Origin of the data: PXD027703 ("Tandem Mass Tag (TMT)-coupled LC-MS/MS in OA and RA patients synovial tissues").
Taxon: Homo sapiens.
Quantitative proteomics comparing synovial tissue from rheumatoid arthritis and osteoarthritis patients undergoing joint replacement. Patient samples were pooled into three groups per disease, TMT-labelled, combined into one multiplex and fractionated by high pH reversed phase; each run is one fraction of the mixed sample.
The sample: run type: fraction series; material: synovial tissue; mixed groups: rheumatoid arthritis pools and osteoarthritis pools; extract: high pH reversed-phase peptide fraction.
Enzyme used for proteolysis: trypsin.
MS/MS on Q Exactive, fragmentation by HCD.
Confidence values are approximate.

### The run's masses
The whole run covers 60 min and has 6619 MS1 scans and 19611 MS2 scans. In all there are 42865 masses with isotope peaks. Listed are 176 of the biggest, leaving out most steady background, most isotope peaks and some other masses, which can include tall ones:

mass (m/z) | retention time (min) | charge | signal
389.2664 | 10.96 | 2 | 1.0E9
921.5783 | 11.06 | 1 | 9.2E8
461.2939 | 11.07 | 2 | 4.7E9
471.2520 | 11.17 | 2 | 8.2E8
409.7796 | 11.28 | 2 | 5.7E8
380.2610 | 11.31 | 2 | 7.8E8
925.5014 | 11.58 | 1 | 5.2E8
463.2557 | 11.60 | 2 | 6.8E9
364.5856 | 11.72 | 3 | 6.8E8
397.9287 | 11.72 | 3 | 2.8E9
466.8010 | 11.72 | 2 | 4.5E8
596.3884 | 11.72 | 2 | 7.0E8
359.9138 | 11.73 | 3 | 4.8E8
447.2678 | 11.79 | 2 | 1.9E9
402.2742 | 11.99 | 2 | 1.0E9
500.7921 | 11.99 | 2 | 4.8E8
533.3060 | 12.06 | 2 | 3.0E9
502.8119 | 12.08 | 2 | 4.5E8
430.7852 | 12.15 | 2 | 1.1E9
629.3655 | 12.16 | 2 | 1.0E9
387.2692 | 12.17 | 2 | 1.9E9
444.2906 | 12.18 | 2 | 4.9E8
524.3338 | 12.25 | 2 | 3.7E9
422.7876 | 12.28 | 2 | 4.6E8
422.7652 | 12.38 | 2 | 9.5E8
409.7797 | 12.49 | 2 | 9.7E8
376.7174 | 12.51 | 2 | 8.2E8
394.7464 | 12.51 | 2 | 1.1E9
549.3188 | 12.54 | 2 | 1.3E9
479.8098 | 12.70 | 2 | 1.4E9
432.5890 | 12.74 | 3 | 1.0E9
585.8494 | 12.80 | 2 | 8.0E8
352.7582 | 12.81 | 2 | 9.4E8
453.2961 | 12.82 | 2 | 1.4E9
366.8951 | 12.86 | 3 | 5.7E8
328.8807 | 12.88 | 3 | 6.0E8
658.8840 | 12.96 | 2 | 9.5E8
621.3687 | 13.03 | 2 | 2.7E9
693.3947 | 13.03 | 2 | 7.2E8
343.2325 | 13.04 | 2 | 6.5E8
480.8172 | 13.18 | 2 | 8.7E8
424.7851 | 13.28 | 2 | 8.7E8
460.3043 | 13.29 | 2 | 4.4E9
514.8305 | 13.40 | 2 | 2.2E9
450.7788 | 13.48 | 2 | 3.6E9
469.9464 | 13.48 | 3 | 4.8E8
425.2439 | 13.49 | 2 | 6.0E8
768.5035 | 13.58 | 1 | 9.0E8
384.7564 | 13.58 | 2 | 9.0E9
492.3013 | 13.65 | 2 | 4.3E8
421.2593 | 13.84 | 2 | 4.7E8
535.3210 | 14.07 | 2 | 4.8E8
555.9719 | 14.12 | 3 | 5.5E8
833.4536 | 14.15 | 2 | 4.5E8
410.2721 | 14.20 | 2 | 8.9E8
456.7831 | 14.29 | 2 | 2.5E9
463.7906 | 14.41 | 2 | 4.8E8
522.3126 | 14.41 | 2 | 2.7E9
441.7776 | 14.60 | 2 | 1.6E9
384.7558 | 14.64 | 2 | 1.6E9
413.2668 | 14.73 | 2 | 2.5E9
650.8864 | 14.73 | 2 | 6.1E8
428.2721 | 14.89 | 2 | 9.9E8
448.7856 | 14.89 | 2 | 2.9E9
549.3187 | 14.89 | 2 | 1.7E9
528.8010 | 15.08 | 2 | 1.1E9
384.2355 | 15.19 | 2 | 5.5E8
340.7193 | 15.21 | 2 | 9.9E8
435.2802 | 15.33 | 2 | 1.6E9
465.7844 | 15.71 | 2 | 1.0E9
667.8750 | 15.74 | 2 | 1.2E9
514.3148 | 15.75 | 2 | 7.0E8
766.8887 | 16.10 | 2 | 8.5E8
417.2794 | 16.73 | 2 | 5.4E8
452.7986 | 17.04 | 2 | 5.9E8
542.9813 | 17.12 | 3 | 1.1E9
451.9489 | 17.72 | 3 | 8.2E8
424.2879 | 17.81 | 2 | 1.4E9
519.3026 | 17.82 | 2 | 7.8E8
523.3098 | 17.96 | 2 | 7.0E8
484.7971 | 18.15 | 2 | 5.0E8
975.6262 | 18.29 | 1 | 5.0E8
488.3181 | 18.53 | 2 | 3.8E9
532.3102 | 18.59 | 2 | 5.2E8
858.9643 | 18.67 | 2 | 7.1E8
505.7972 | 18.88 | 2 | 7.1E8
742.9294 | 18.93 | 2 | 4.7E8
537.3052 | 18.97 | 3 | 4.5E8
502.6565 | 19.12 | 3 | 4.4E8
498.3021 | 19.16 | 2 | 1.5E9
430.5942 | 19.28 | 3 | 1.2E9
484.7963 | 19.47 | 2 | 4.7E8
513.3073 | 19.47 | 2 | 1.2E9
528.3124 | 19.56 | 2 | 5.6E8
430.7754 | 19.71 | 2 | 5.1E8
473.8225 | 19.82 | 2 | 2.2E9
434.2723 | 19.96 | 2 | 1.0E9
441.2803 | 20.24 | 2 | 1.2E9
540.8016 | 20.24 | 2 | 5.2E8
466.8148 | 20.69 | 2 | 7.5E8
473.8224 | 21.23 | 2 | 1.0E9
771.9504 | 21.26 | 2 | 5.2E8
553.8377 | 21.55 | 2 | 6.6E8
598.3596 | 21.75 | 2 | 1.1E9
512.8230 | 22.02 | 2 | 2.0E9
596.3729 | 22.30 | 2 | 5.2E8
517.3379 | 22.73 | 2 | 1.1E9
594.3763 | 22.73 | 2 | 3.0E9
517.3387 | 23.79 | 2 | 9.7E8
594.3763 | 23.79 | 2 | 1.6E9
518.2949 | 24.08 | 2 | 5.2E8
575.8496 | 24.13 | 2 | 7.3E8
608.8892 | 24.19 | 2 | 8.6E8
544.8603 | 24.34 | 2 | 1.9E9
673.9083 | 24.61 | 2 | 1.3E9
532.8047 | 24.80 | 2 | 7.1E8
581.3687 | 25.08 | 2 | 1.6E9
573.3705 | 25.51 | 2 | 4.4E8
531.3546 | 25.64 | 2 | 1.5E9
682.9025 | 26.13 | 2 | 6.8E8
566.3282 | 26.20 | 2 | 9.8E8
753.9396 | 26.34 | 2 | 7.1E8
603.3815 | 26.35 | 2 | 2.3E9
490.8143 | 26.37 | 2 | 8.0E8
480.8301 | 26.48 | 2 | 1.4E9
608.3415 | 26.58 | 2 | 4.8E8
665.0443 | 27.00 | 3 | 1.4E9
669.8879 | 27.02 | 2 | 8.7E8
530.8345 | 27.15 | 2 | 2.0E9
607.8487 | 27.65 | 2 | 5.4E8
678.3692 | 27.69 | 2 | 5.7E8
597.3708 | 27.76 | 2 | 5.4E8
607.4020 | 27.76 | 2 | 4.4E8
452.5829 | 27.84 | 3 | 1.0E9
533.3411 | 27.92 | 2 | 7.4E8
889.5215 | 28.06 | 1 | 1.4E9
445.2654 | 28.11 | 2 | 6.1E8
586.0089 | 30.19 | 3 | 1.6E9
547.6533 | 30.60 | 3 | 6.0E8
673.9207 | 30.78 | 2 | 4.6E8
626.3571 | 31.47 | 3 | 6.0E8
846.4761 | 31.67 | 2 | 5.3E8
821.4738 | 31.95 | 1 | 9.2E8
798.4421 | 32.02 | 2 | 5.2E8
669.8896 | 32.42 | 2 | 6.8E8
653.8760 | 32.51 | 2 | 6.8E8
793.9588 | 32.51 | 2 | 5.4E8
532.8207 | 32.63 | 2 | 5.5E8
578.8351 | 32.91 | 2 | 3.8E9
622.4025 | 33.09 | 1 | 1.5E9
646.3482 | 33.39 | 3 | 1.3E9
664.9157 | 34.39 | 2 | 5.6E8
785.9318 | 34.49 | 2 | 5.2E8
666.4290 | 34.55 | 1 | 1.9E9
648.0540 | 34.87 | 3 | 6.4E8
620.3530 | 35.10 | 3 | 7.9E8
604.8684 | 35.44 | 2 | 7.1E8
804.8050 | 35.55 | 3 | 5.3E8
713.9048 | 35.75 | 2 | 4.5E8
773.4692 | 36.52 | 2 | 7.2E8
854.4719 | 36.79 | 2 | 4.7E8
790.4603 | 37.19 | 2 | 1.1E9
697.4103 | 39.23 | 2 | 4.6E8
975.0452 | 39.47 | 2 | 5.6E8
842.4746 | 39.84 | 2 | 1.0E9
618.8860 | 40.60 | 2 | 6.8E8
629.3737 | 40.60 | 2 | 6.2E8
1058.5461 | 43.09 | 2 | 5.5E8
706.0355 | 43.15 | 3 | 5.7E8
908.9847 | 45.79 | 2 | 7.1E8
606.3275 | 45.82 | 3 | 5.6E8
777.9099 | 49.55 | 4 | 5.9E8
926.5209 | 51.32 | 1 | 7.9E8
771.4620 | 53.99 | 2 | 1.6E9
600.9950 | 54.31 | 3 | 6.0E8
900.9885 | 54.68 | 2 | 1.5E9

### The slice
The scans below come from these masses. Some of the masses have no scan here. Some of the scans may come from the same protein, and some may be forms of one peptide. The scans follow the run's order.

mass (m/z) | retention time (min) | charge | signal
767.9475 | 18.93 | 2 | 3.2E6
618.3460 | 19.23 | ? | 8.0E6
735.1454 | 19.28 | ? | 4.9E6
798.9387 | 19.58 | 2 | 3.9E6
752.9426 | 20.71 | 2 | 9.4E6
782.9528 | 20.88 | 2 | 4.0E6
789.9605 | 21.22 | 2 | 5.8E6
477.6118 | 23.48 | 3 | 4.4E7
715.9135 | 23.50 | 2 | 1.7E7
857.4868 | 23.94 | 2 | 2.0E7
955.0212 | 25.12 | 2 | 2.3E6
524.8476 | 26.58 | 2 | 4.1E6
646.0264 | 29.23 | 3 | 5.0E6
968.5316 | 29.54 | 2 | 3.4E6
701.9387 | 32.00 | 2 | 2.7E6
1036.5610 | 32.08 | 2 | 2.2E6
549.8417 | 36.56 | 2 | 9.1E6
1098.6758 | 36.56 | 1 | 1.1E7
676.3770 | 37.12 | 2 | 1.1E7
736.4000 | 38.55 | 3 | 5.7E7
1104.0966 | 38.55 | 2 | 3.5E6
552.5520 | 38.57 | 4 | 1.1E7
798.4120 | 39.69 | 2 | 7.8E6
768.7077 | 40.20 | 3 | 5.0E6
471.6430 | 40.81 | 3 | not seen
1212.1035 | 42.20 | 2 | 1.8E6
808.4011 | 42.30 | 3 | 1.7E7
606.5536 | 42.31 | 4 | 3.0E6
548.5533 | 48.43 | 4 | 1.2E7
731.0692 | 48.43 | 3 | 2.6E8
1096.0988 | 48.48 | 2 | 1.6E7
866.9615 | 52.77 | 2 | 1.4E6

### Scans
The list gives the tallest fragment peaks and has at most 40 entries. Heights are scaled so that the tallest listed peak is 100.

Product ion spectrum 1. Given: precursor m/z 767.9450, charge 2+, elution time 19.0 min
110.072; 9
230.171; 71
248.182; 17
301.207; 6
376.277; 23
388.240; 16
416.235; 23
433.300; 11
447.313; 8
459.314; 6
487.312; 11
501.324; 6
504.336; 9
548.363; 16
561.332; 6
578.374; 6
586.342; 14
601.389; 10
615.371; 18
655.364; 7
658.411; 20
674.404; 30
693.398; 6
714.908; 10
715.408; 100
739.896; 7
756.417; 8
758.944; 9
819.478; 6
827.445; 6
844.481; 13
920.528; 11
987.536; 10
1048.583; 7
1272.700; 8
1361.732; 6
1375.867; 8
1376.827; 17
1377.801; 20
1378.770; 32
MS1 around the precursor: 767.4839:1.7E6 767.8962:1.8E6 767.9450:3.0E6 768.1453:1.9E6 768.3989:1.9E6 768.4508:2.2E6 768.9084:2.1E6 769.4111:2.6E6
Candidate sequences:
* [TMT6plex]-GTVQTGVDTAK[TMT6plex] (confidence 99%)
Protein: Perilipin-4 (PLIN4, Q96Q06)
Matched peaks: 230.171 is whole tag; 376.277 is y1; 615.371 is b4; 388.240 is b2; 548.363 is y3; 920.528 is y7; 487.312 is b3; 987.536 is b8; 758.944 is parent-H2O^2; 447.313 is y2; 756.417 is b6-NH3; 1048.583 is y8; 459.314 is a3; 819.478 is y6

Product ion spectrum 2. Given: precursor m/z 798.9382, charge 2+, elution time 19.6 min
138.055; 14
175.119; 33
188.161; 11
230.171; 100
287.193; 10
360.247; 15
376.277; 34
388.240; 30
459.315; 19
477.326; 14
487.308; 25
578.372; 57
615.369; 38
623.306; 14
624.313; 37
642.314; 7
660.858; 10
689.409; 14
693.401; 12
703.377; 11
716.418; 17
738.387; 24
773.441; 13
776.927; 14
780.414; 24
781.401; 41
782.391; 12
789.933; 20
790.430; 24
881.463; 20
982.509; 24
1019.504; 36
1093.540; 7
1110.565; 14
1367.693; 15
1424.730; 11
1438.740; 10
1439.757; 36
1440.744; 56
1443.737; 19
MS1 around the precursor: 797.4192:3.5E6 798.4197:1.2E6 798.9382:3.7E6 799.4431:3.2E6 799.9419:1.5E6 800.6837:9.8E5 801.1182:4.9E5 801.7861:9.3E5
Candidate sequences:
* [TMT6plex]-GTVQTGMDTTK[TMT6plex] (confidence 99%)
Protein: Perilipin-4 (PLIN4, Q96Q06)
Matched peaks: 230.171 is whole tag; 578.372 is y3; 615.369 is b4; 1019.504 is b8; 376.277 is y1; 388.240 is b2; 487.308 is b3; 982.509 is y7; 790.430 is parent-NH3^2; 881.463 is y6; 789.933 is parent-H2O^2; 459.315 is a3; 716.418 is b5; 360.247 is a2; 477.326 is y2; 1110.565 is y8; 773.441 is b6; 693.401 is y4; 287.193 is b1; 1093.540 is y8-NH3

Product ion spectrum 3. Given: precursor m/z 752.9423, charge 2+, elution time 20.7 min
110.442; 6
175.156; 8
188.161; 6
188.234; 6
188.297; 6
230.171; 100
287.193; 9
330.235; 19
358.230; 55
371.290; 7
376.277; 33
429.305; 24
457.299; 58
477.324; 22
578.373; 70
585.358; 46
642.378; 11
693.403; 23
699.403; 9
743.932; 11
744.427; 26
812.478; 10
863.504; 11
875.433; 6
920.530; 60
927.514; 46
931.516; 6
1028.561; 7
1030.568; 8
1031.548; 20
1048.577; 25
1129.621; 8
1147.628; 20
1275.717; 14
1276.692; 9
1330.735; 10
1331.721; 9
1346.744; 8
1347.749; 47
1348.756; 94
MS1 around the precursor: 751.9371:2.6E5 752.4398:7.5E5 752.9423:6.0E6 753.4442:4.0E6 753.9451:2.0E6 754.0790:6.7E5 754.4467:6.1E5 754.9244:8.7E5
Candidate sequences:
* [TMT6plex]-GAVQGGLDTTK[TMT6plex] (confidence 99%)
Protein: Perilipin-4 (PLIN4, Q96Q06)
Matched peaks: 230.171 is whole tag; 578.373 is y3; 920.530 is y7; 457.299 is b3; 358.230 is b2; 927.514 is b8; 585.358 is b4; 376.277 is y1; 744.427 is parent-NH3^2; 1048.577 is y8; 429.305 is a3; 693.403 is y4; 477.324 is y2; 330.235 is a2; 863.504 is y6; 642.378 is b5; 743.932 is parent-H2O^2; 812.478 is b7; 287.193 is b1; 699.403 is b6; 1030.568 is y8-H2O; 1028.561 is b9

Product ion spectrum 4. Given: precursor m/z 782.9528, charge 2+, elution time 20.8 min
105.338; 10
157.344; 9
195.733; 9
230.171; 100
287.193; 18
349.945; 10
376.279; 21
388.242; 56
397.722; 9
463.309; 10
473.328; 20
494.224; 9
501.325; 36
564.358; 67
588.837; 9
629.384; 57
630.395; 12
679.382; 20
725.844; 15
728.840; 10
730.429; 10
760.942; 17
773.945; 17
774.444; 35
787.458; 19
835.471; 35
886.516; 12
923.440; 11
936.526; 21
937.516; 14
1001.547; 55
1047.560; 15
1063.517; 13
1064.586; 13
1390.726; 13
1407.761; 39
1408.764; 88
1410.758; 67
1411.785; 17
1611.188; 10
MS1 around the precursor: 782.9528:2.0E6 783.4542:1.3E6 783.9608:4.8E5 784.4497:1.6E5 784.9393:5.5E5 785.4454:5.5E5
Candidate sequences:
* [TMT6plex]-GTIQTGVDTSK[TMT6plex] (confidence 99%)
Protein: Perilipin-4 (PLIN4, Q96Q06)
Matched peaks: 230.171 is whole tag; 564.358 is y3; 629.384 is b4; 388.242 is b2; 1001.547 is b8; 501.325 is b3; 835.471 is y6; 774.444 is parent-NH3^2; 376.279 is y1; 936.526 is y7; 473.328 is a3; 679.382 is y4; 787.458 is b6; 287.193 is b1; 773.945 is parent-H2O^2; 1047.560 is y8-NH3; 1064.586 is y8; 886.516 is b7; 730.429 is b5; 463.309 is y2

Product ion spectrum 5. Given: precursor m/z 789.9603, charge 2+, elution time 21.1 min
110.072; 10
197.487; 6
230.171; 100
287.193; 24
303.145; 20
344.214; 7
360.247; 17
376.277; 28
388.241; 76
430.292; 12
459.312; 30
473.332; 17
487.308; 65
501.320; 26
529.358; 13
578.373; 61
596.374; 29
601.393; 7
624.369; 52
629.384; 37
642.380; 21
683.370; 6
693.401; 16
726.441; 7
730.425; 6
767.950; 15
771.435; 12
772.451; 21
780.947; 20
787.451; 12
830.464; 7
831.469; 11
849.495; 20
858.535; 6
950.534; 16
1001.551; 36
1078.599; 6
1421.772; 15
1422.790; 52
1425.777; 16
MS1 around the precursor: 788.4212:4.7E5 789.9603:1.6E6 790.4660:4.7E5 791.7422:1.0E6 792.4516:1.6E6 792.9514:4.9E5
Candidate sequences:
* [TMT6plex]-GTIQTGVDTTK[TMT6plex] (confidence 99%)
Protein: Perilipin-4 (PLIN4, Q96Q06)
Matched peaks: 230.171 is whole tag; 388.241 is b2; 578.373 is y3; 629.384 is b4; 1001.551 is b8; 459.312 is y2-H2O; 376.277 is y1; 501.320 is b3; 287.193 is b1; 849.495 is y6; 473.332 is a3; 360.247 is a2; 950.534 is y7; 693.401 is y4; 787.451 is b6; 601.393 is a4; 1078.599 is y8; 730.425 is b5

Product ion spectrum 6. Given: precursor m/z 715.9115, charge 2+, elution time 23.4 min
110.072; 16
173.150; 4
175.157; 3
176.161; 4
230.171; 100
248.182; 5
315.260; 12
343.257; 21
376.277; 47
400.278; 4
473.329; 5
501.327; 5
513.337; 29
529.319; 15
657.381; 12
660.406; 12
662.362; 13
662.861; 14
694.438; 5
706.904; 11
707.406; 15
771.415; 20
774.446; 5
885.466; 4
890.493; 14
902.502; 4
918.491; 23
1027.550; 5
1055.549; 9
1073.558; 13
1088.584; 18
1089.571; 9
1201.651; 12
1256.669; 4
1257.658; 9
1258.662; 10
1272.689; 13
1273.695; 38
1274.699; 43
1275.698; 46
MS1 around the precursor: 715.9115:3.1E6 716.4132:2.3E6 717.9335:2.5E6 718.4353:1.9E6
Candidate sequences:
* [TMT6plex]-LGEQNFHK[TMT6plex] (confidence 99%)
Protein: Collagen alpha-2(VI) chain (COL6A2, P12110)
Matched peaks: 230.171 is whole tag; 376.277 is y1; 513.337 is y2; 918.491 is b6; 343.257 is b1; 771.415 is b5; 1088.584 is y7; 110.072 is H immonium; 529.319 is b3; 707.406 is parent-NH3^2; 890.493 is a6; 315.260 is a1; 657.381 is b4; 660.406 is y3; 706.904 is parent-H2O^2; 1055.549 is b7; 774.446 is y4; 1027.550 is a7; 501.327 is a3; 902.502 is y5; 400.278 is b2

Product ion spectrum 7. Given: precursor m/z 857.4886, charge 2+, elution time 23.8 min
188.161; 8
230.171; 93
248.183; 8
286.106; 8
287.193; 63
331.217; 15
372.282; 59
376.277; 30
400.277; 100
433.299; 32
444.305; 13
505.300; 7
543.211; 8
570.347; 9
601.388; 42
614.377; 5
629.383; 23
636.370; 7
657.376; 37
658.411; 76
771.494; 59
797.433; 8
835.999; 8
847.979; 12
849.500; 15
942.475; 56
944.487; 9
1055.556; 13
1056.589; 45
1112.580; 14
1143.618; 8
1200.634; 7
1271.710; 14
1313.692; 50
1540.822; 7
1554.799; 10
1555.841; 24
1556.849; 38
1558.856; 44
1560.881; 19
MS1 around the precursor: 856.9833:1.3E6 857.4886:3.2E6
Candidate sequences: unassigned

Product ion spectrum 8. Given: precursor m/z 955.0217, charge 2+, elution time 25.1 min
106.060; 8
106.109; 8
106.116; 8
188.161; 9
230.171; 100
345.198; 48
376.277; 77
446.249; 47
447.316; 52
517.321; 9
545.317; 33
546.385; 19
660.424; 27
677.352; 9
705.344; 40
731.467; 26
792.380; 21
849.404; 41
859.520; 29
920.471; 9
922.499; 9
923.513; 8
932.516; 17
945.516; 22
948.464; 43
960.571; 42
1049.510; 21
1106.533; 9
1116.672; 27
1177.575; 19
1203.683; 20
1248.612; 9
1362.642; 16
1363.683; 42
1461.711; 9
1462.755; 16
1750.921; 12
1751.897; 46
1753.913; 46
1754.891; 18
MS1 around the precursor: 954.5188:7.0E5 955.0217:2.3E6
Candidate sequences:
* [TMT6plex]-DTVC[Carbamidomethyl]SGVTGAANVAK[TMT6plex] as its M+1 isotope (confidence 99%)
Protein: Perilipin-4 (PLIN4, Q96Q06)
Matched peaks: 230.171 is whole tag; 376.277 is y1; 447.316 is y2; 345.198 is b1; 446.249 is b2; 948.464 is b7; 960.571 is y8; 849.404 is b6; 705.344 is b4; 545.317 is b3; 859.520 is y7; 1116.672 is y10; 660.424 is y4; 731.467 is y5; 945.516 is parent-H2O^2; 1049.510 is b8; 792.380 is b5; 1203.683 is y11; 1177.575 is b10; 546.385 is y3; 1362.642 is b12; 1461.711 is b13; 920.471 is a7; 1106.533 is b9; 677.352 is a4; 1248.612 is b11; 517.321 is a3

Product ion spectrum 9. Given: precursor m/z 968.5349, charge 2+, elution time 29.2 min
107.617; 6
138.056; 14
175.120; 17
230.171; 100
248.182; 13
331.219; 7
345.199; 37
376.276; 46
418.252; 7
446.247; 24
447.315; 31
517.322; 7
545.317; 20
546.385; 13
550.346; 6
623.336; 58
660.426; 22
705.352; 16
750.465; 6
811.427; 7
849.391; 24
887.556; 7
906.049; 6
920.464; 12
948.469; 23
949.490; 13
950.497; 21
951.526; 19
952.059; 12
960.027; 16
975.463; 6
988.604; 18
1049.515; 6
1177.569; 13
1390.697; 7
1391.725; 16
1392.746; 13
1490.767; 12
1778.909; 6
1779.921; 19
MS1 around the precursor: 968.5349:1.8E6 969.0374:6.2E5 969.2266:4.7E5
Candidate sequences:
* [TMT6plex]-DTVC[Carbamidomethyl]SGVTGAVNVAK[TMT6plex] (confidence 99%)
Protein: Perilipin-4 (PLIN4, Q96Q06)
Matched peaks: 230.171 is whole tag; 376.276 is y1; 345.199 is b1; 447.315 is y2; 849.391 is b6; 446.247 is b2; 948.469 is b7; 660.426 is y4; 545.317 is b3; 988.604 is y8; 960.027 is parent-NH3^2; 705.352 is b4; 1177.569 is b10; 546.385 is y3; 418.252 is a2; 887.556 is y7; 1390.697 is b12; 517.322 is a3; 1049.515 is b8

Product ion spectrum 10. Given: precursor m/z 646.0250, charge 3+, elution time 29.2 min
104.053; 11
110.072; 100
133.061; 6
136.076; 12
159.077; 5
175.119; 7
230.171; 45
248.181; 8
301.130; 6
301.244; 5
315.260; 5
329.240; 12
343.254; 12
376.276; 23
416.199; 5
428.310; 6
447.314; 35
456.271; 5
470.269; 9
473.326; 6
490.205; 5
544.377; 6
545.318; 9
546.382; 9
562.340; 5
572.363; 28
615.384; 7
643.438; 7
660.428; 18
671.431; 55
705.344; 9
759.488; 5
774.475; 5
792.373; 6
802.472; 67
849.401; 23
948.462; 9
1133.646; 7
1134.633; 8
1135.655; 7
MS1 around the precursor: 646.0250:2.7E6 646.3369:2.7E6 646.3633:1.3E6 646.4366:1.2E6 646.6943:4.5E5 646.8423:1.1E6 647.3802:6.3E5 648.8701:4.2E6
The same neutral mass as scan 9, in a different charge state and at about the same time. The peaks in common include scan 9's b3, b4, b6, b7, y1, y2, y3 and y4.
Candidate sequences:
* [TMT6plex]-DTVC[Carbamidomethyl]SGVTGAVNVAK[TMT6plex] (confidence 99%)
Protein: Perilipin-4 (PLIN4, Q96Q06)
Matched peaks: 230.171 is whole tag; 447.314 is y2; 376.276 is y1; 849.401 is b6; 660.428 is y4; 545.318 is b3; 705.344 is b4; 948.462 is b7; 546.382 is y3; 792.373 is b5; 759.488 is y5

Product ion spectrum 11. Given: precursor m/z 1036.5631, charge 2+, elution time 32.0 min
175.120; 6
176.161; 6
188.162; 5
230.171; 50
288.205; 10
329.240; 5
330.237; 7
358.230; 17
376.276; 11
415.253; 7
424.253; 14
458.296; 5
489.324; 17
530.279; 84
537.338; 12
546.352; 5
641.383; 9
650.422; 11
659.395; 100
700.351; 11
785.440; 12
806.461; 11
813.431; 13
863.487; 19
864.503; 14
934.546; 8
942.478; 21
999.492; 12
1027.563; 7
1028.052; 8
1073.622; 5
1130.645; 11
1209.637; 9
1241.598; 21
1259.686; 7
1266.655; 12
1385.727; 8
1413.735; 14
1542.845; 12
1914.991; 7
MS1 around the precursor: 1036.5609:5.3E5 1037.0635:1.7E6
Candidate sequences:
* [TMT6plex]-QGDP[Oxidation]GIEGPIGFP[Oxidation]GP[Oxidation]K[TMT6plex] (confidence 75%)
Protein: Collagen alpha-2(VI) chain (COL6A2, P12110), if the peptide is right
Matched peaks: 659.395 is y4; 530.279 is b3; 230.171 is whole tag; 942.478 is b7; 863.487 is y6; 489.324 is y2; 358.230 is b1; 1413.735 is b12; 813.431 is b6; 785.440 is a6; 1266.655 is b11; 999.492 is b8; 1542.845 is y13; 376.276 is y1; 700.351 is b5; 806.461 is y5; 1130.645 is y9; 1209.637 is b10; 641.383 is y4-H2O; 1385.727 is a12; 1028.052 is parent-NH3^2; 1027.563 is parent-H2O^2; 1259.686 is y10; 415.253 is b2; 330.237 is a1; 546.352 is y3; 1073.622 is y8

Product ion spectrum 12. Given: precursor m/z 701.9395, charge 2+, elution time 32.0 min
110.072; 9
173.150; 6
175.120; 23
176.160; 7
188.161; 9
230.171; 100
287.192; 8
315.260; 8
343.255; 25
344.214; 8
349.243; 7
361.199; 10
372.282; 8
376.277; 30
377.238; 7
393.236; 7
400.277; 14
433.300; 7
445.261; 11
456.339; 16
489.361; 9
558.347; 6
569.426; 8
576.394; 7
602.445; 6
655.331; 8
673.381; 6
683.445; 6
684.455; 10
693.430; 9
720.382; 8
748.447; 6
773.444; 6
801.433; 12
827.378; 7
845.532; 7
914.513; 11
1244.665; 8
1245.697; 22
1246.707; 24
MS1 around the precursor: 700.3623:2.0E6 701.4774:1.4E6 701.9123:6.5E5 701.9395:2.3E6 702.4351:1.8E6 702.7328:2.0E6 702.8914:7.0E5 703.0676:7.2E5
Candidate sequences:
* [TMT6plex]-NTINEIIK[TMT6plex] (confidence 99%)
Protein: Lysophosphatidylcholine acyltransferase 2 (LPCAT2, Q7L5N7)
Matched peaks: 230.171 is whole tag; 376.277 is y1; 801.433 is b5; 914.513 is b6; 445.261 is b2; 489.361 is y2; 693.430 is parent-NH3^2; 344.214 is b1; 845.532 is y5; 602.445 is y3; 558.347 is b3

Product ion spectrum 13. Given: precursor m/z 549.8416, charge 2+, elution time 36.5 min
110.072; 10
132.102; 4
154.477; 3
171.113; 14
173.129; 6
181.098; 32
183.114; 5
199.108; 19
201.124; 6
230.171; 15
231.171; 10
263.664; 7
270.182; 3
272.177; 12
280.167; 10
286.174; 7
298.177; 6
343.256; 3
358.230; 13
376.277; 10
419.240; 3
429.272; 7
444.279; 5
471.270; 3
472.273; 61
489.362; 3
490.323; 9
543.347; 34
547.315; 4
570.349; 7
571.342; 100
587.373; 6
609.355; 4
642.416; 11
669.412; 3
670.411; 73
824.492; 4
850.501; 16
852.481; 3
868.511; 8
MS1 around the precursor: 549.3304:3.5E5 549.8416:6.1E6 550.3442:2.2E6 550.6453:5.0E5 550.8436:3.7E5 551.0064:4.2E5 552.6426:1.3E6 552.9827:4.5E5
Candidate sequences:
* [TMT6plex]-QNVVPTVL (confidence 99%)
Protein: Collagen alpha-2(VI) chain (COL6A2, P12110)
Matched peaks: 571.342 is b3; 670.411 is b4; 472.273 is b2; 543.347 is a3; 181.098 is internal-PT-H2O; 199.108 is internal-PT; 850.501 is b6-H2O; 230.171 is whole tag; 171.113 is internal-PT-CO; 358.230 is b1; 642.416 is a4; 231.171 is y2; 280.167 is internal-VPT-H2O; 868.511 is b6; 429.272 is y4; 173.129 is internal-TV-CO; 298.177 is internal-VPT; 201.124 is internal-TV; 444.279 is a2; 183.114 is internal-TV-H2O; 132.102 is y1

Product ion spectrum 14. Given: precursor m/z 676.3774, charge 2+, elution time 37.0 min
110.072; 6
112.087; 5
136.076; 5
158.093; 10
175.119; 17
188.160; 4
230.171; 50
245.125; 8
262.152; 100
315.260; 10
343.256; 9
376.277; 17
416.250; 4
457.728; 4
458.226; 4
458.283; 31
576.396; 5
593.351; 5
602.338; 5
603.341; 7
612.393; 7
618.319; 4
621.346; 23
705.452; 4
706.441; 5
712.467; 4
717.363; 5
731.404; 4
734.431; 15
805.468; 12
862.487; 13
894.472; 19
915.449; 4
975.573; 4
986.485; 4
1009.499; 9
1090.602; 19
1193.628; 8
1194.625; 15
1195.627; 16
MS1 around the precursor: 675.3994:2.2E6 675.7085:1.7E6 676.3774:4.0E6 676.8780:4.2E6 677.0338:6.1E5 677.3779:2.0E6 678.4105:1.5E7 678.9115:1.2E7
Candidate sequences:
* [TMT6plex]-IDYIAGLDSR (confidence 99%)
Protein: Adenine phosphoribosyltransferase (APRT, P07741)
Matched peaks: 262.152 is y2; 230.171 is whole tag; 458.283 is b2; 621.346 is b3; 894.472 is y8; 1090.602 is b8; 175.119 is y1; 734.431 is b4; 862.487 is b6; 805.468 is b5; 315.260 is a1; 158.093 is y1-NH3; 1009.499 is y9; 343.256 is b1; 245.125 is y2-NH3; 603.341 is b3-H2O; 593.351 is a3; 706.441 is a4; 112.087 is R-NH3 immonium; 136.076 is Y immonium; 975.573 is b7; 618.319 is y6; 731.404 is y7

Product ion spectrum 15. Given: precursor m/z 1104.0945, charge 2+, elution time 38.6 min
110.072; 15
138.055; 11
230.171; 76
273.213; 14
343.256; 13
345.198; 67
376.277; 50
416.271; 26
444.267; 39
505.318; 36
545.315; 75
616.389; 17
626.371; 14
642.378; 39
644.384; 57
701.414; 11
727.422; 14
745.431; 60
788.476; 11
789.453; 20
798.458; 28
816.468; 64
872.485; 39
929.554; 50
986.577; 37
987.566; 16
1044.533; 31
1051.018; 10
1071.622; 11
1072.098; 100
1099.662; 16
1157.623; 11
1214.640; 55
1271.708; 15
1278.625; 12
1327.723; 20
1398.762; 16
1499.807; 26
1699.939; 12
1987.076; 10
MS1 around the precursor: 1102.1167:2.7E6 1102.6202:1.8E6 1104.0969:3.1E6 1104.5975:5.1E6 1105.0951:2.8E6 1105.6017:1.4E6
Candidate sequences:
* [TMT6plex]-DVTVTAIGIGDM[Oxidation]FHEK[TMT6plex] (confidence 99%)
Protein: Collagen alpha-2(VI) chain (COL6A2, P12110)
Matched peaks: 1072.098 is parent-CH4SO^2; 230.171 is whole tag; 545.315 is b3; 345.198 is b1; 816.468 is b6; 745.431 is b5; 644.384 is b4; 1214.640 is y9-CH4SO; 376.277 is y1; 929.554 is b7; 872.485 is y5-CH4SO; 444.267 is b2; 642.378 is y3; 986.577 is b8; 505.318 is y2; 1044.533 is y7-CH4SO; 798.458 is b6-H2O; 1499.807 is y12-CH4SO; 416.271 is a2; 789.453 is y4; 1327.723 is y10-CH4SO; 616.389 is a4; 1398.762 is y11-CH4SO; 1099.662 is b9; 1271.708 is b11; 110.072 is H immonium; 727.422 is b5-H2O; 626.371 is b4-H2O; 788.476 is a6; 1157.623 is y8-CH4SO

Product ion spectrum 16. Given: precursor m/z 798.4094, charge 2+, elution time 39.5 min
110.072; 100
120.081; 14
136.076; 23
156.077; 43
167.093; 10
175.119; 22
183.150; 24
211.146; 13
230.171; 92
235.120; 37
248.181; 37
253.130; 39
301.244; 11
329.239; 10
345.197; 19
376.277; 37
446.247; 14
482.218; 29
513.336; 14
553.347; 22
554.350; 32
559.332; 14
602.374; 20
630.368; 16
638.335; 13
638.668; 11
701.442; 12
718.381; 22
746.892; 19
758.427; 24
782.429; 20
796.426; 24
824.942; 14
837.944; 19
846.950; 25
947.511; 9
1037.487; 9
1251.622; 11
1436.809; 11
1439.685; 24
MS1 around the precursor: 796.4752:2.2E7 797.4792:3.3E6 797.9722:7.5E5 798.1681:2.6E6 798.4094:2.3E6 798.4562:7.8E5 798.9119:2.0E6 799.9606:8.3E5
Candidate sequences:
* [TMT6plex]-DTLAQLQDC[Carbamidomethyl]FR (confidence 99%)
Protein: Perilipin-4 (PLIN4, Q96Q06)
Matched peaks: 230.171 is whole tag; 482.218 is y3; 758.427 is b5; 175.119 is y1; 602.374 is a4; 345.197 is b1; 630.368 is b4; 120.081 is F immonium; 559.332 is b3; 446.247 is b2; 1251.622 is y10; 1037.487 is y8

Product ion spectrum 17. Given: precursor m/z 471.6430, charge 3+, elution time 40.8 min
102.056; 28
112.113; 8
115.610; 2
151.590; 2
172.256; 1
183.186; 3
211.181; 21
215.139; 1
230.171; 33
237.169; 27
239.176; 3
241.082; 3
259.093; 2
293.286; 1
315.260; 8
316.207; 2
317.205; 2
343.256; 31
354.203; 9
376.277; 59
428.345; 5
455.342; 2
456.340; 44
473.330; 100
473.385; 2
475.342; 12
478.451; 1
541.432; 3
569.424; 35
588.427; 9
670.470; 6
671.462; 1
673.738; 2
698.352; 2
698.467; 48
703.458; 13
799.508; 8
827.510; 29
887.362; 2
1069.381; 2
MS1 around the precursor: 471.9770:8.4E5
Candidate sequences:
* [TMT6plex]-IIIEELPK[TMT6plex] (confidence 99%)
Protein: Collagen triple helix repeat-containing protein 1 (CTHRC1, Q96CG8)
Matched peaks: 473.330 is y2; 376.277 is y1; 698.467 is b4; 456.340 is b2; 569.424 is b3; 230.171 is whole tag; 343.256 is b1; 827.510 is b5; 102.056 is E immonium; 237.169 is y2^2; 315.260 is a1; 670.470 is a4; 428.345 is a2; 541.432 is a3; 241.082 is internal-EE-H2O; 259.093 is internal-EE

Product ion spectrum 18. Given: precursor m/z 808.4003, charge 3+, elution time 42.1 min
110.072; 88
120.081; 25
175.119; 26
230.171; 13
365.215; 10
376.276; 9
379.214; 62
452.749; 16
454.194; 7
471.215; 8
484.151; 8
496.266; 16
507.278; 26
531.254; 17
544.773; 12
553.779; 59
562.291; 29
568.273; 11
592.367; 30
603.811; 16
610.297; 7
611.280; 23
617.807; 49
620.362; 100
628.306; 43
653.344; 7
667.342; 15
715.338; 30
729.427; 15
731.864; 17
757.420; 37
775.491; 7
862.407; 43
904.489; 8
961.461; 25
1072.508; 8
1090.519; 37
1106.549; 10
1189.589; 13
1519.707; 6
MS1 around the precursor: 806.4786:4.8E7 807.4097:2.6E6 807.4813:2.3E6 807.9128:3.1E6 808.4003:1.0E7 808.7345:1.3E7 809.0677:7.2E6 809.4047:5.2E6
Candidate sequences:
* [TMT6plex]-YGGLHFSDQVEVFSPPGSDR (confidence 99%)
Protein: Collagen alpha-2(VI) chain (COL6A2, P12110)
Matched peaks: 620.362 is b4; 110.072 is H immonium; 379.214 is b5^2; 553.779 is b8^2; 617.807 is b9^2; 628.306 is y6; 862.407 is y8; 1090.519 is y10; 757.420 is b5; 715.338 is y7; 592.367 is a4; 507.278 is b3; 175.119 is y1; 120.081 is F immonium; 611.280 is y6-NH3; 731.864 is b11^2; 531.254 is y5; 452.749 is b6^2; 496.266 is b7^2; 667.342 is b10^2; 729.427 is a5; 1189.589 is y11; 230.171 is whole tag; 544.773 is b8-H2O^2; 1106.549 is b8; 904.489 is b6; 1072.508 is y10-H2O; 454.194 is internal-PPGSD; 610.297 is y6-H2O; 1519.707 is y14

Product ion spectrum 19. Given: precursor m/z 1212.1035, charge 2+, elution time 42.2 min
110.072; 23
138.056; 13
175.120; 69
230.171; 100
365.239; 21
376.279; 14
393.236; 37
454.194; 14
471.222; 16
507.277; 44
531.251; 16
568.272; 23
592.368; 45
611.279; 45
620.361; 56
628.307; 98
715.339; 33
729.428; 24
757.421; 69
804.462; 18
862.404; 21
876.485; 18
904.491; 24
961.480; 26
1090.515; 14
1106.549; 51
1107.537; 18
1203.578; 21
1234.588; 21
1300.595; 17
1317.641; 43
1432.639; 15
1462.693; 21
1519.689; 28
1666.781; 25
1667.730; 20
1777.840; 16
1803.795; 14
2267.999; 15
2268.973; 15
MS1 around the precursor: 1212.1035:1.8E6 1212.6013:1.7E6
Same neutral mass as scan 18, in a different charge state and at about the same time. Recurring here: that scan's b8, y1, y5, y6, y7, y8, y10 and y14.
Candidate sequences:
* [TMT6plex]-YGGLHFSDQVEVFSPPGSDR (confidence 99%)
Protein: Collagen alpha-2(VI) chain (COL6A2, P12110)
Matched peaks: 230.171 is whole tag; 628.307 is y6; 757.421 is b5; 175.120 is y1; 620.361 is b4; 1106.549 is b8; 611.279 is y6-NH3; 592.368 is a4; 507.277 is b3; 1317.641 is y12; 393.236 is b1; 715.339 is y7; 1519.689 is y14; 961.480 is y9; 1666.781 is y15; 729.428 is a5; 904.491 is b6; 110.072 is H immonium; 365.239 is a1; 862.404 is y8; 1462.693 is b11; 1203.578 is parent-NH3^2; 1234.588 is b9; 1300.595 is y12-NH3; 531.251 is y5; 1090.515 is y10; 454.194 is internal-PPGSD

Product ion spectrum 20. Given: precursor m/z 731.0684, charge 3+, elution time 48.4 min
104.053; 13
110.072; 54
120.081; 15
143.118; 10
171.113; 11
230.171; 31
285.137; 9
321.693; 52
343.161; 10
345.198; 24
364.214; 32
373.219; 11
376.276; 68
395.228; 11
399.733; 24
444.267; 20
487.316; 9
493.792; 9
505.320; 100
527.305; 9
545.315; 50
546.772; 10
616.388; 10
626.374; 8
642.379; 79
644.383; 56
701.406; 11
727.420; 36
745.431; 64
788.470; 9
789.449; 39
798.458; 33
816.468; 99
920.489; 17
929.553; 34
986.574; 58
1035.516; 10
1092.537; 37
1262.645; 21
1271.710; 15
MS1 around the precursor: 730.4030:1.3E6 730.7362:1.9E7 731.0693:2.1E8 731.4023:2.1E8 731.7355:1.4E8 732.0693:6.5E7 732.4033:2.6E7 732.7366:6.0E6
Compared with scan 15, this peptide measures about 15.99 Da lighter. Shared peaks include that scan's b6, b7, b8, b11, y1, y2, y3 and y4.
Candidate sequences:
* [TMT6plex]-DVTVTAIGIGDMFHEK[TMT6plex] (confidence 99%)
Protein: Collagen alpha-2(VI) chain (COL6A2, P12110)
Matched peaks: 505.320 is y2; 816.468 is b6; 642.379 is y3; 376.276 is y1; 745.431 is b5; 986.574 is b8; 644.383 is b4; 110.072 is H immonium; 321.693 is y3^2; 545.315 is b3; 789.449 is y4; 1092.537 is y7; 727.420 is b5-H2O; 929.553 is b7; 798.458 is b6-H2O; 230.171 is whole tag; 345.198 is b1; 1262.645 is y9; 444.267 is b2; 920.489 is y5; 120.081 is F immonium; 1271.710 is b11; 104.053 is M immonium; 395.228 is y4^2; 171.113 is internal-IG; 143.118 is internal-IG-CO; 616.388 is a4; 1035.516 is y6; 343.161 is internal-GIGD; 546.772 is y7^2; 788.470 is a6; 285.137 is internal-FH; 527.305 is b3-H2O; 626.374 is b4-H2O

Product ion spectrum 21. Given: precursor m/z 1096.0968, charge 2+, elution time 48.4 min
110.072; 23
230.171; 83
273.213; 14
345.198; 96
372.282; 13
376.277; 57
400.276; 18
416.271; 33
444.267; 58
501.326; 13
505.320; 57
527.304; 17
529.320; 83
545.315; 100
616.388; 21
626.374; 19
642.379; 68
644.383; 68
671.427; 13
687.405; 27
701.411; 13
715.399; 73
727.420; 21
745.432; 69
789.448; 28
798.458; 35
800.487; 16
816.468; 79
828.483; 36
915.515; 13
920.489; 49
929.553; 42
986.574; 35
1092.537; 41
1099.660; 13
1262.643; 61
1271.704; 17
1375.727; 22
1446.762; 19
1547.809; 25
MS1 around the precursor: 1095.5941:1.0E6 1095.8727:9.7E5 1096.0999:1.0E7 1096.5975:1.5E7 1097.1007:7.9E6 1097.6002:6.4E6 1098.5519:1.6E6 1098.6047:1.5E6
Same neutral mass as scan 20, at another charge and at about the same time. Recurring here: that scan's b11, y1, y2, y3, y4, y5, y7 and y9.
Candidate sequences:
* [TMT6plex]-DVTVTAIGIGDMFHEK[TMT6plex] (confidence 99%)
Protein: Collagen alpha-2(VI) chain (COL6A2, P12110)
Matched peaks: 545.315 is b3; 345.198 is b1; 230.171 is whole tag; 816.468 is b6; 745.432 is b5; 644.383 is b4; 642.379 is y3; 1262.643 is y9; 444.267 is b2; 376.277 is y1; 505.320 is y2; 920.489 is y5; 929.553 is b7; 1092.537 is y7; 986.574 is b8; 798.458 is b6-H2O; 416.271 is a2; 789.448 is y4; 1547.809 is y12; 110.072 is H immonium; 1375.727 is y10; 616.388 is a4; 727.420 is b5-H2O; 626.374 is b4-H2O; 1446.762 is y11; 1271.704 is b11; 527.304 is b3-H2O; 1099.660 is b9

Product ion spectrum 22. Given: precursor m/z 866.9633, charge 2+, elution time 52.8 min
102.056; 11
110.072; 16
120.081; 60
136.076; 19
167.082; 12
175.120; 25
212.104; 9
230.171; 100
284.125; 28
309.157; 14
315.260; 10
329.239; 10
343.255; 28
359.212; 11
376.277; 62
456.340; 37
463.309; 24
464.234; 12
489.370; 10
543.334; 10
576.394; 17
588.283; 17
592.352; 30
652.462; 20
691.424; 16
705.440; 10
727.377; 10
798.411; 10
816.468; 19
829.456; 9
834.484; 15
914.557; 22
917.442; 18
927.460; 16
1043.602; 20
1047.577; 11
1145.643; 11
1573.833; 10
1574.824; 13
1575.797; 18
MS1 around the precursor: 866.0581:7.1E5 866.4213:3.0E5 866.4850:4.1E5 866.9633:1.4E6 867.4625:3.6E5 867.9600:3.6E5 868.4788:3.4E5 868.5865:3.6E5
Candidate sequences:
* [TMT6plex]-EGGDVTELLAALC[Carbamidomethyl]R (confidence 90%)
Protein: E3 ubiquitin-protein ligase RNF213 (RNF213, Q63HN8)
Matched peaks: 230.171 is whole tag; 175.120 is y1; 816.468 is y7; 917.442 is b7; 588.283 is b4; 1145.643 is y10; 102.056 is E immonium; 359.212 is b1

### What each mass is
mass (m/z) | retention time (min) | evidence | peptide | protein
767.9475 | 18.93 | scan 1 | [TMT6plex]-GTVQTGVDTAK[TMT6plex] | PLIN4
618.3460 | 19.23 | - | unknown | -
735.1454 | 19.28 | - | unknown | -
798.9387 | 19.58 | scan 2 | [TMT6plex]-GTVQTGMDTTK[TMT6plex] | PLIN4
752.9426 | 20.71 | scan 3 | [TMT6plex]-GAVQGGLDTTK[TMT6plex] | PLIN4
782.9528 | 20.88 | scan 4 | [TMT6plex]-GTIQTGVDTSK[TMT6plex] | PLIN4
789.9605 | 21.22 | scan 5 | [TMT6plex]-GTIQTGVDTTK[TMT6plex] | PLIN4
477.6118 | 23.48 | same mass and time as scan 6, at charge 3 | [TMT6plex]-LGEQNFHK[TMT6plex] | COL6A2
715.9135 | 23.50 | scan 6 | [TMT6plex]-LGEQNFHK[TMT6plex] | COL6A2
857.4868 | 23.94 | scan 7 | unknown | -
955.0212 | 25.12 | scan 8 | [TMT6plex]-DTVC[Carbamidomethyl]SGVTGAANVAK[TMT6plex] as its M+1 isotope | PLIN4
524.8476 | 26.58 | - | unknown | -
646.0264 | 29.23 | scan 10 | [TMT6plex]-DTVC[Carbamidomethyl]SGVTGAVNVAK[TMT6plex] | PLIN4
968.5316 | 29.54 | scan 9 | [TMT6plex]-DTVC[Carbamidomethyl]SGVTGAVNVAK[TMT6plex] | PLIN4
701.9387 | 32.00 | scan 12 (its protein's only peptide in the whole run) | [TMT6plex]-NTINEIIK[TMT6plex] | LPCAT2 (rests on one peptide)
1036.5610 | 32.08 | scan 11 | [TMT6plex]-QGDP[Oxidation]GIEGPIGFP[Oxidation]GP[Oxidation]K[TMT6plex] (uncertain) | COL6A2, if the peptide is right
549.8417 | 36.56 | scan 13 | [TMT6plex]-QNVVPTVL | COL6A2
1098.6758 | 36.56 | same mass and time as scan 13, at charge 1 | [TMT6plex]-QNVVPTVL | COL6A2
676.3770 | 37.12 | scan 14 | [TMT6plex]-IDYIAGLDSR | APRT
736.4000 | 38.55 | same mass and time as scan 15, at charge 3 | [TMT6plex]-DVTVTAIGIGDM[Oxidation]FHEK[TMT6plex] | COL6A2
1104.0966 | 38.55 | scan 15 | [TMT6plex]-DVTVTAIGIGDM[Oxidation]FHEK[TMT6plex] | COL6A2
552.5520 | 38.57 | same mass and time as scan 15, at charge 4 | [TMT6plex]-DVTVTAIGIGDM[Oxidation]FHEK[TMT6plex] | COL6A2
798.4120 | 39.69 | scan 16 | [TMT6plex]-DTLAQLQDC[Carbamidomethyl]FR | PLIN4
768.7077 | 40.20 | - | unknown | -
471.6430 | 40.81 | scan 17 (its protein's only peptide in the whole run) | [TMT6plex]-IIIEELPK[TMT6plex] | CTHRC1 (rests on one peptide)
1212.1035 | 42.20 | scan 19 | [TMT6plex]-YGGLHFSDQVEVFSPPGSDR | COL6A2
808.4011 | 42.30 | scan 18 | [TMT6plex]-YGGLHFSDQVEVFSPPGSDR | COL6A2
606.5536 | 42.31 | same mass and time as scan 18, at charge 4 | [TMT6plex]-YGGLHFSDQVEVFSPPGSDR | COL6A2
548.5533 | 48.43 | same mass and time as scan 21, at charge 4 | [TMT6plex]-DVTVTAIGIGDMFHEK[TMT6plex] | COL6A2
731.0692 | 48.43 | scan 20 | [TMT6plex]-DVTVTAIGIGDMFHEK[TMT6plex] | COL6A2
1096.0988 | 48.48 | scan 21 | [TMT6plex]-DVTVTAIGIGDMFHEK[TMT6plex] | COL6A2
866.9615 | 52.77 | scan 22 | [TMT6plex]-EGGDVTELLAALC[Carbamidomethyl]R | RNF213

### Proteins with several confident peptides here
- Scans 1, 2, 3, 4, 5, 8, 9, 10 and 16: 8 peptides of Perilipin-4 (PLIN4, Q96Q06). These scans cover residues 284-294, 350-360, 467-492, 614-624, 929-954 and 1223-1233 of its 1371 residues.
- Scans 6, 13, 15, 18, 19, 20 and 21: 4 peptides of Collagen alpha-2(VI) chain (COL6A2, P12110). These scans cover residues 96-115, 751-766, 844-851 and 967-974 of its 1019 residues. Scan 11 may belong here too.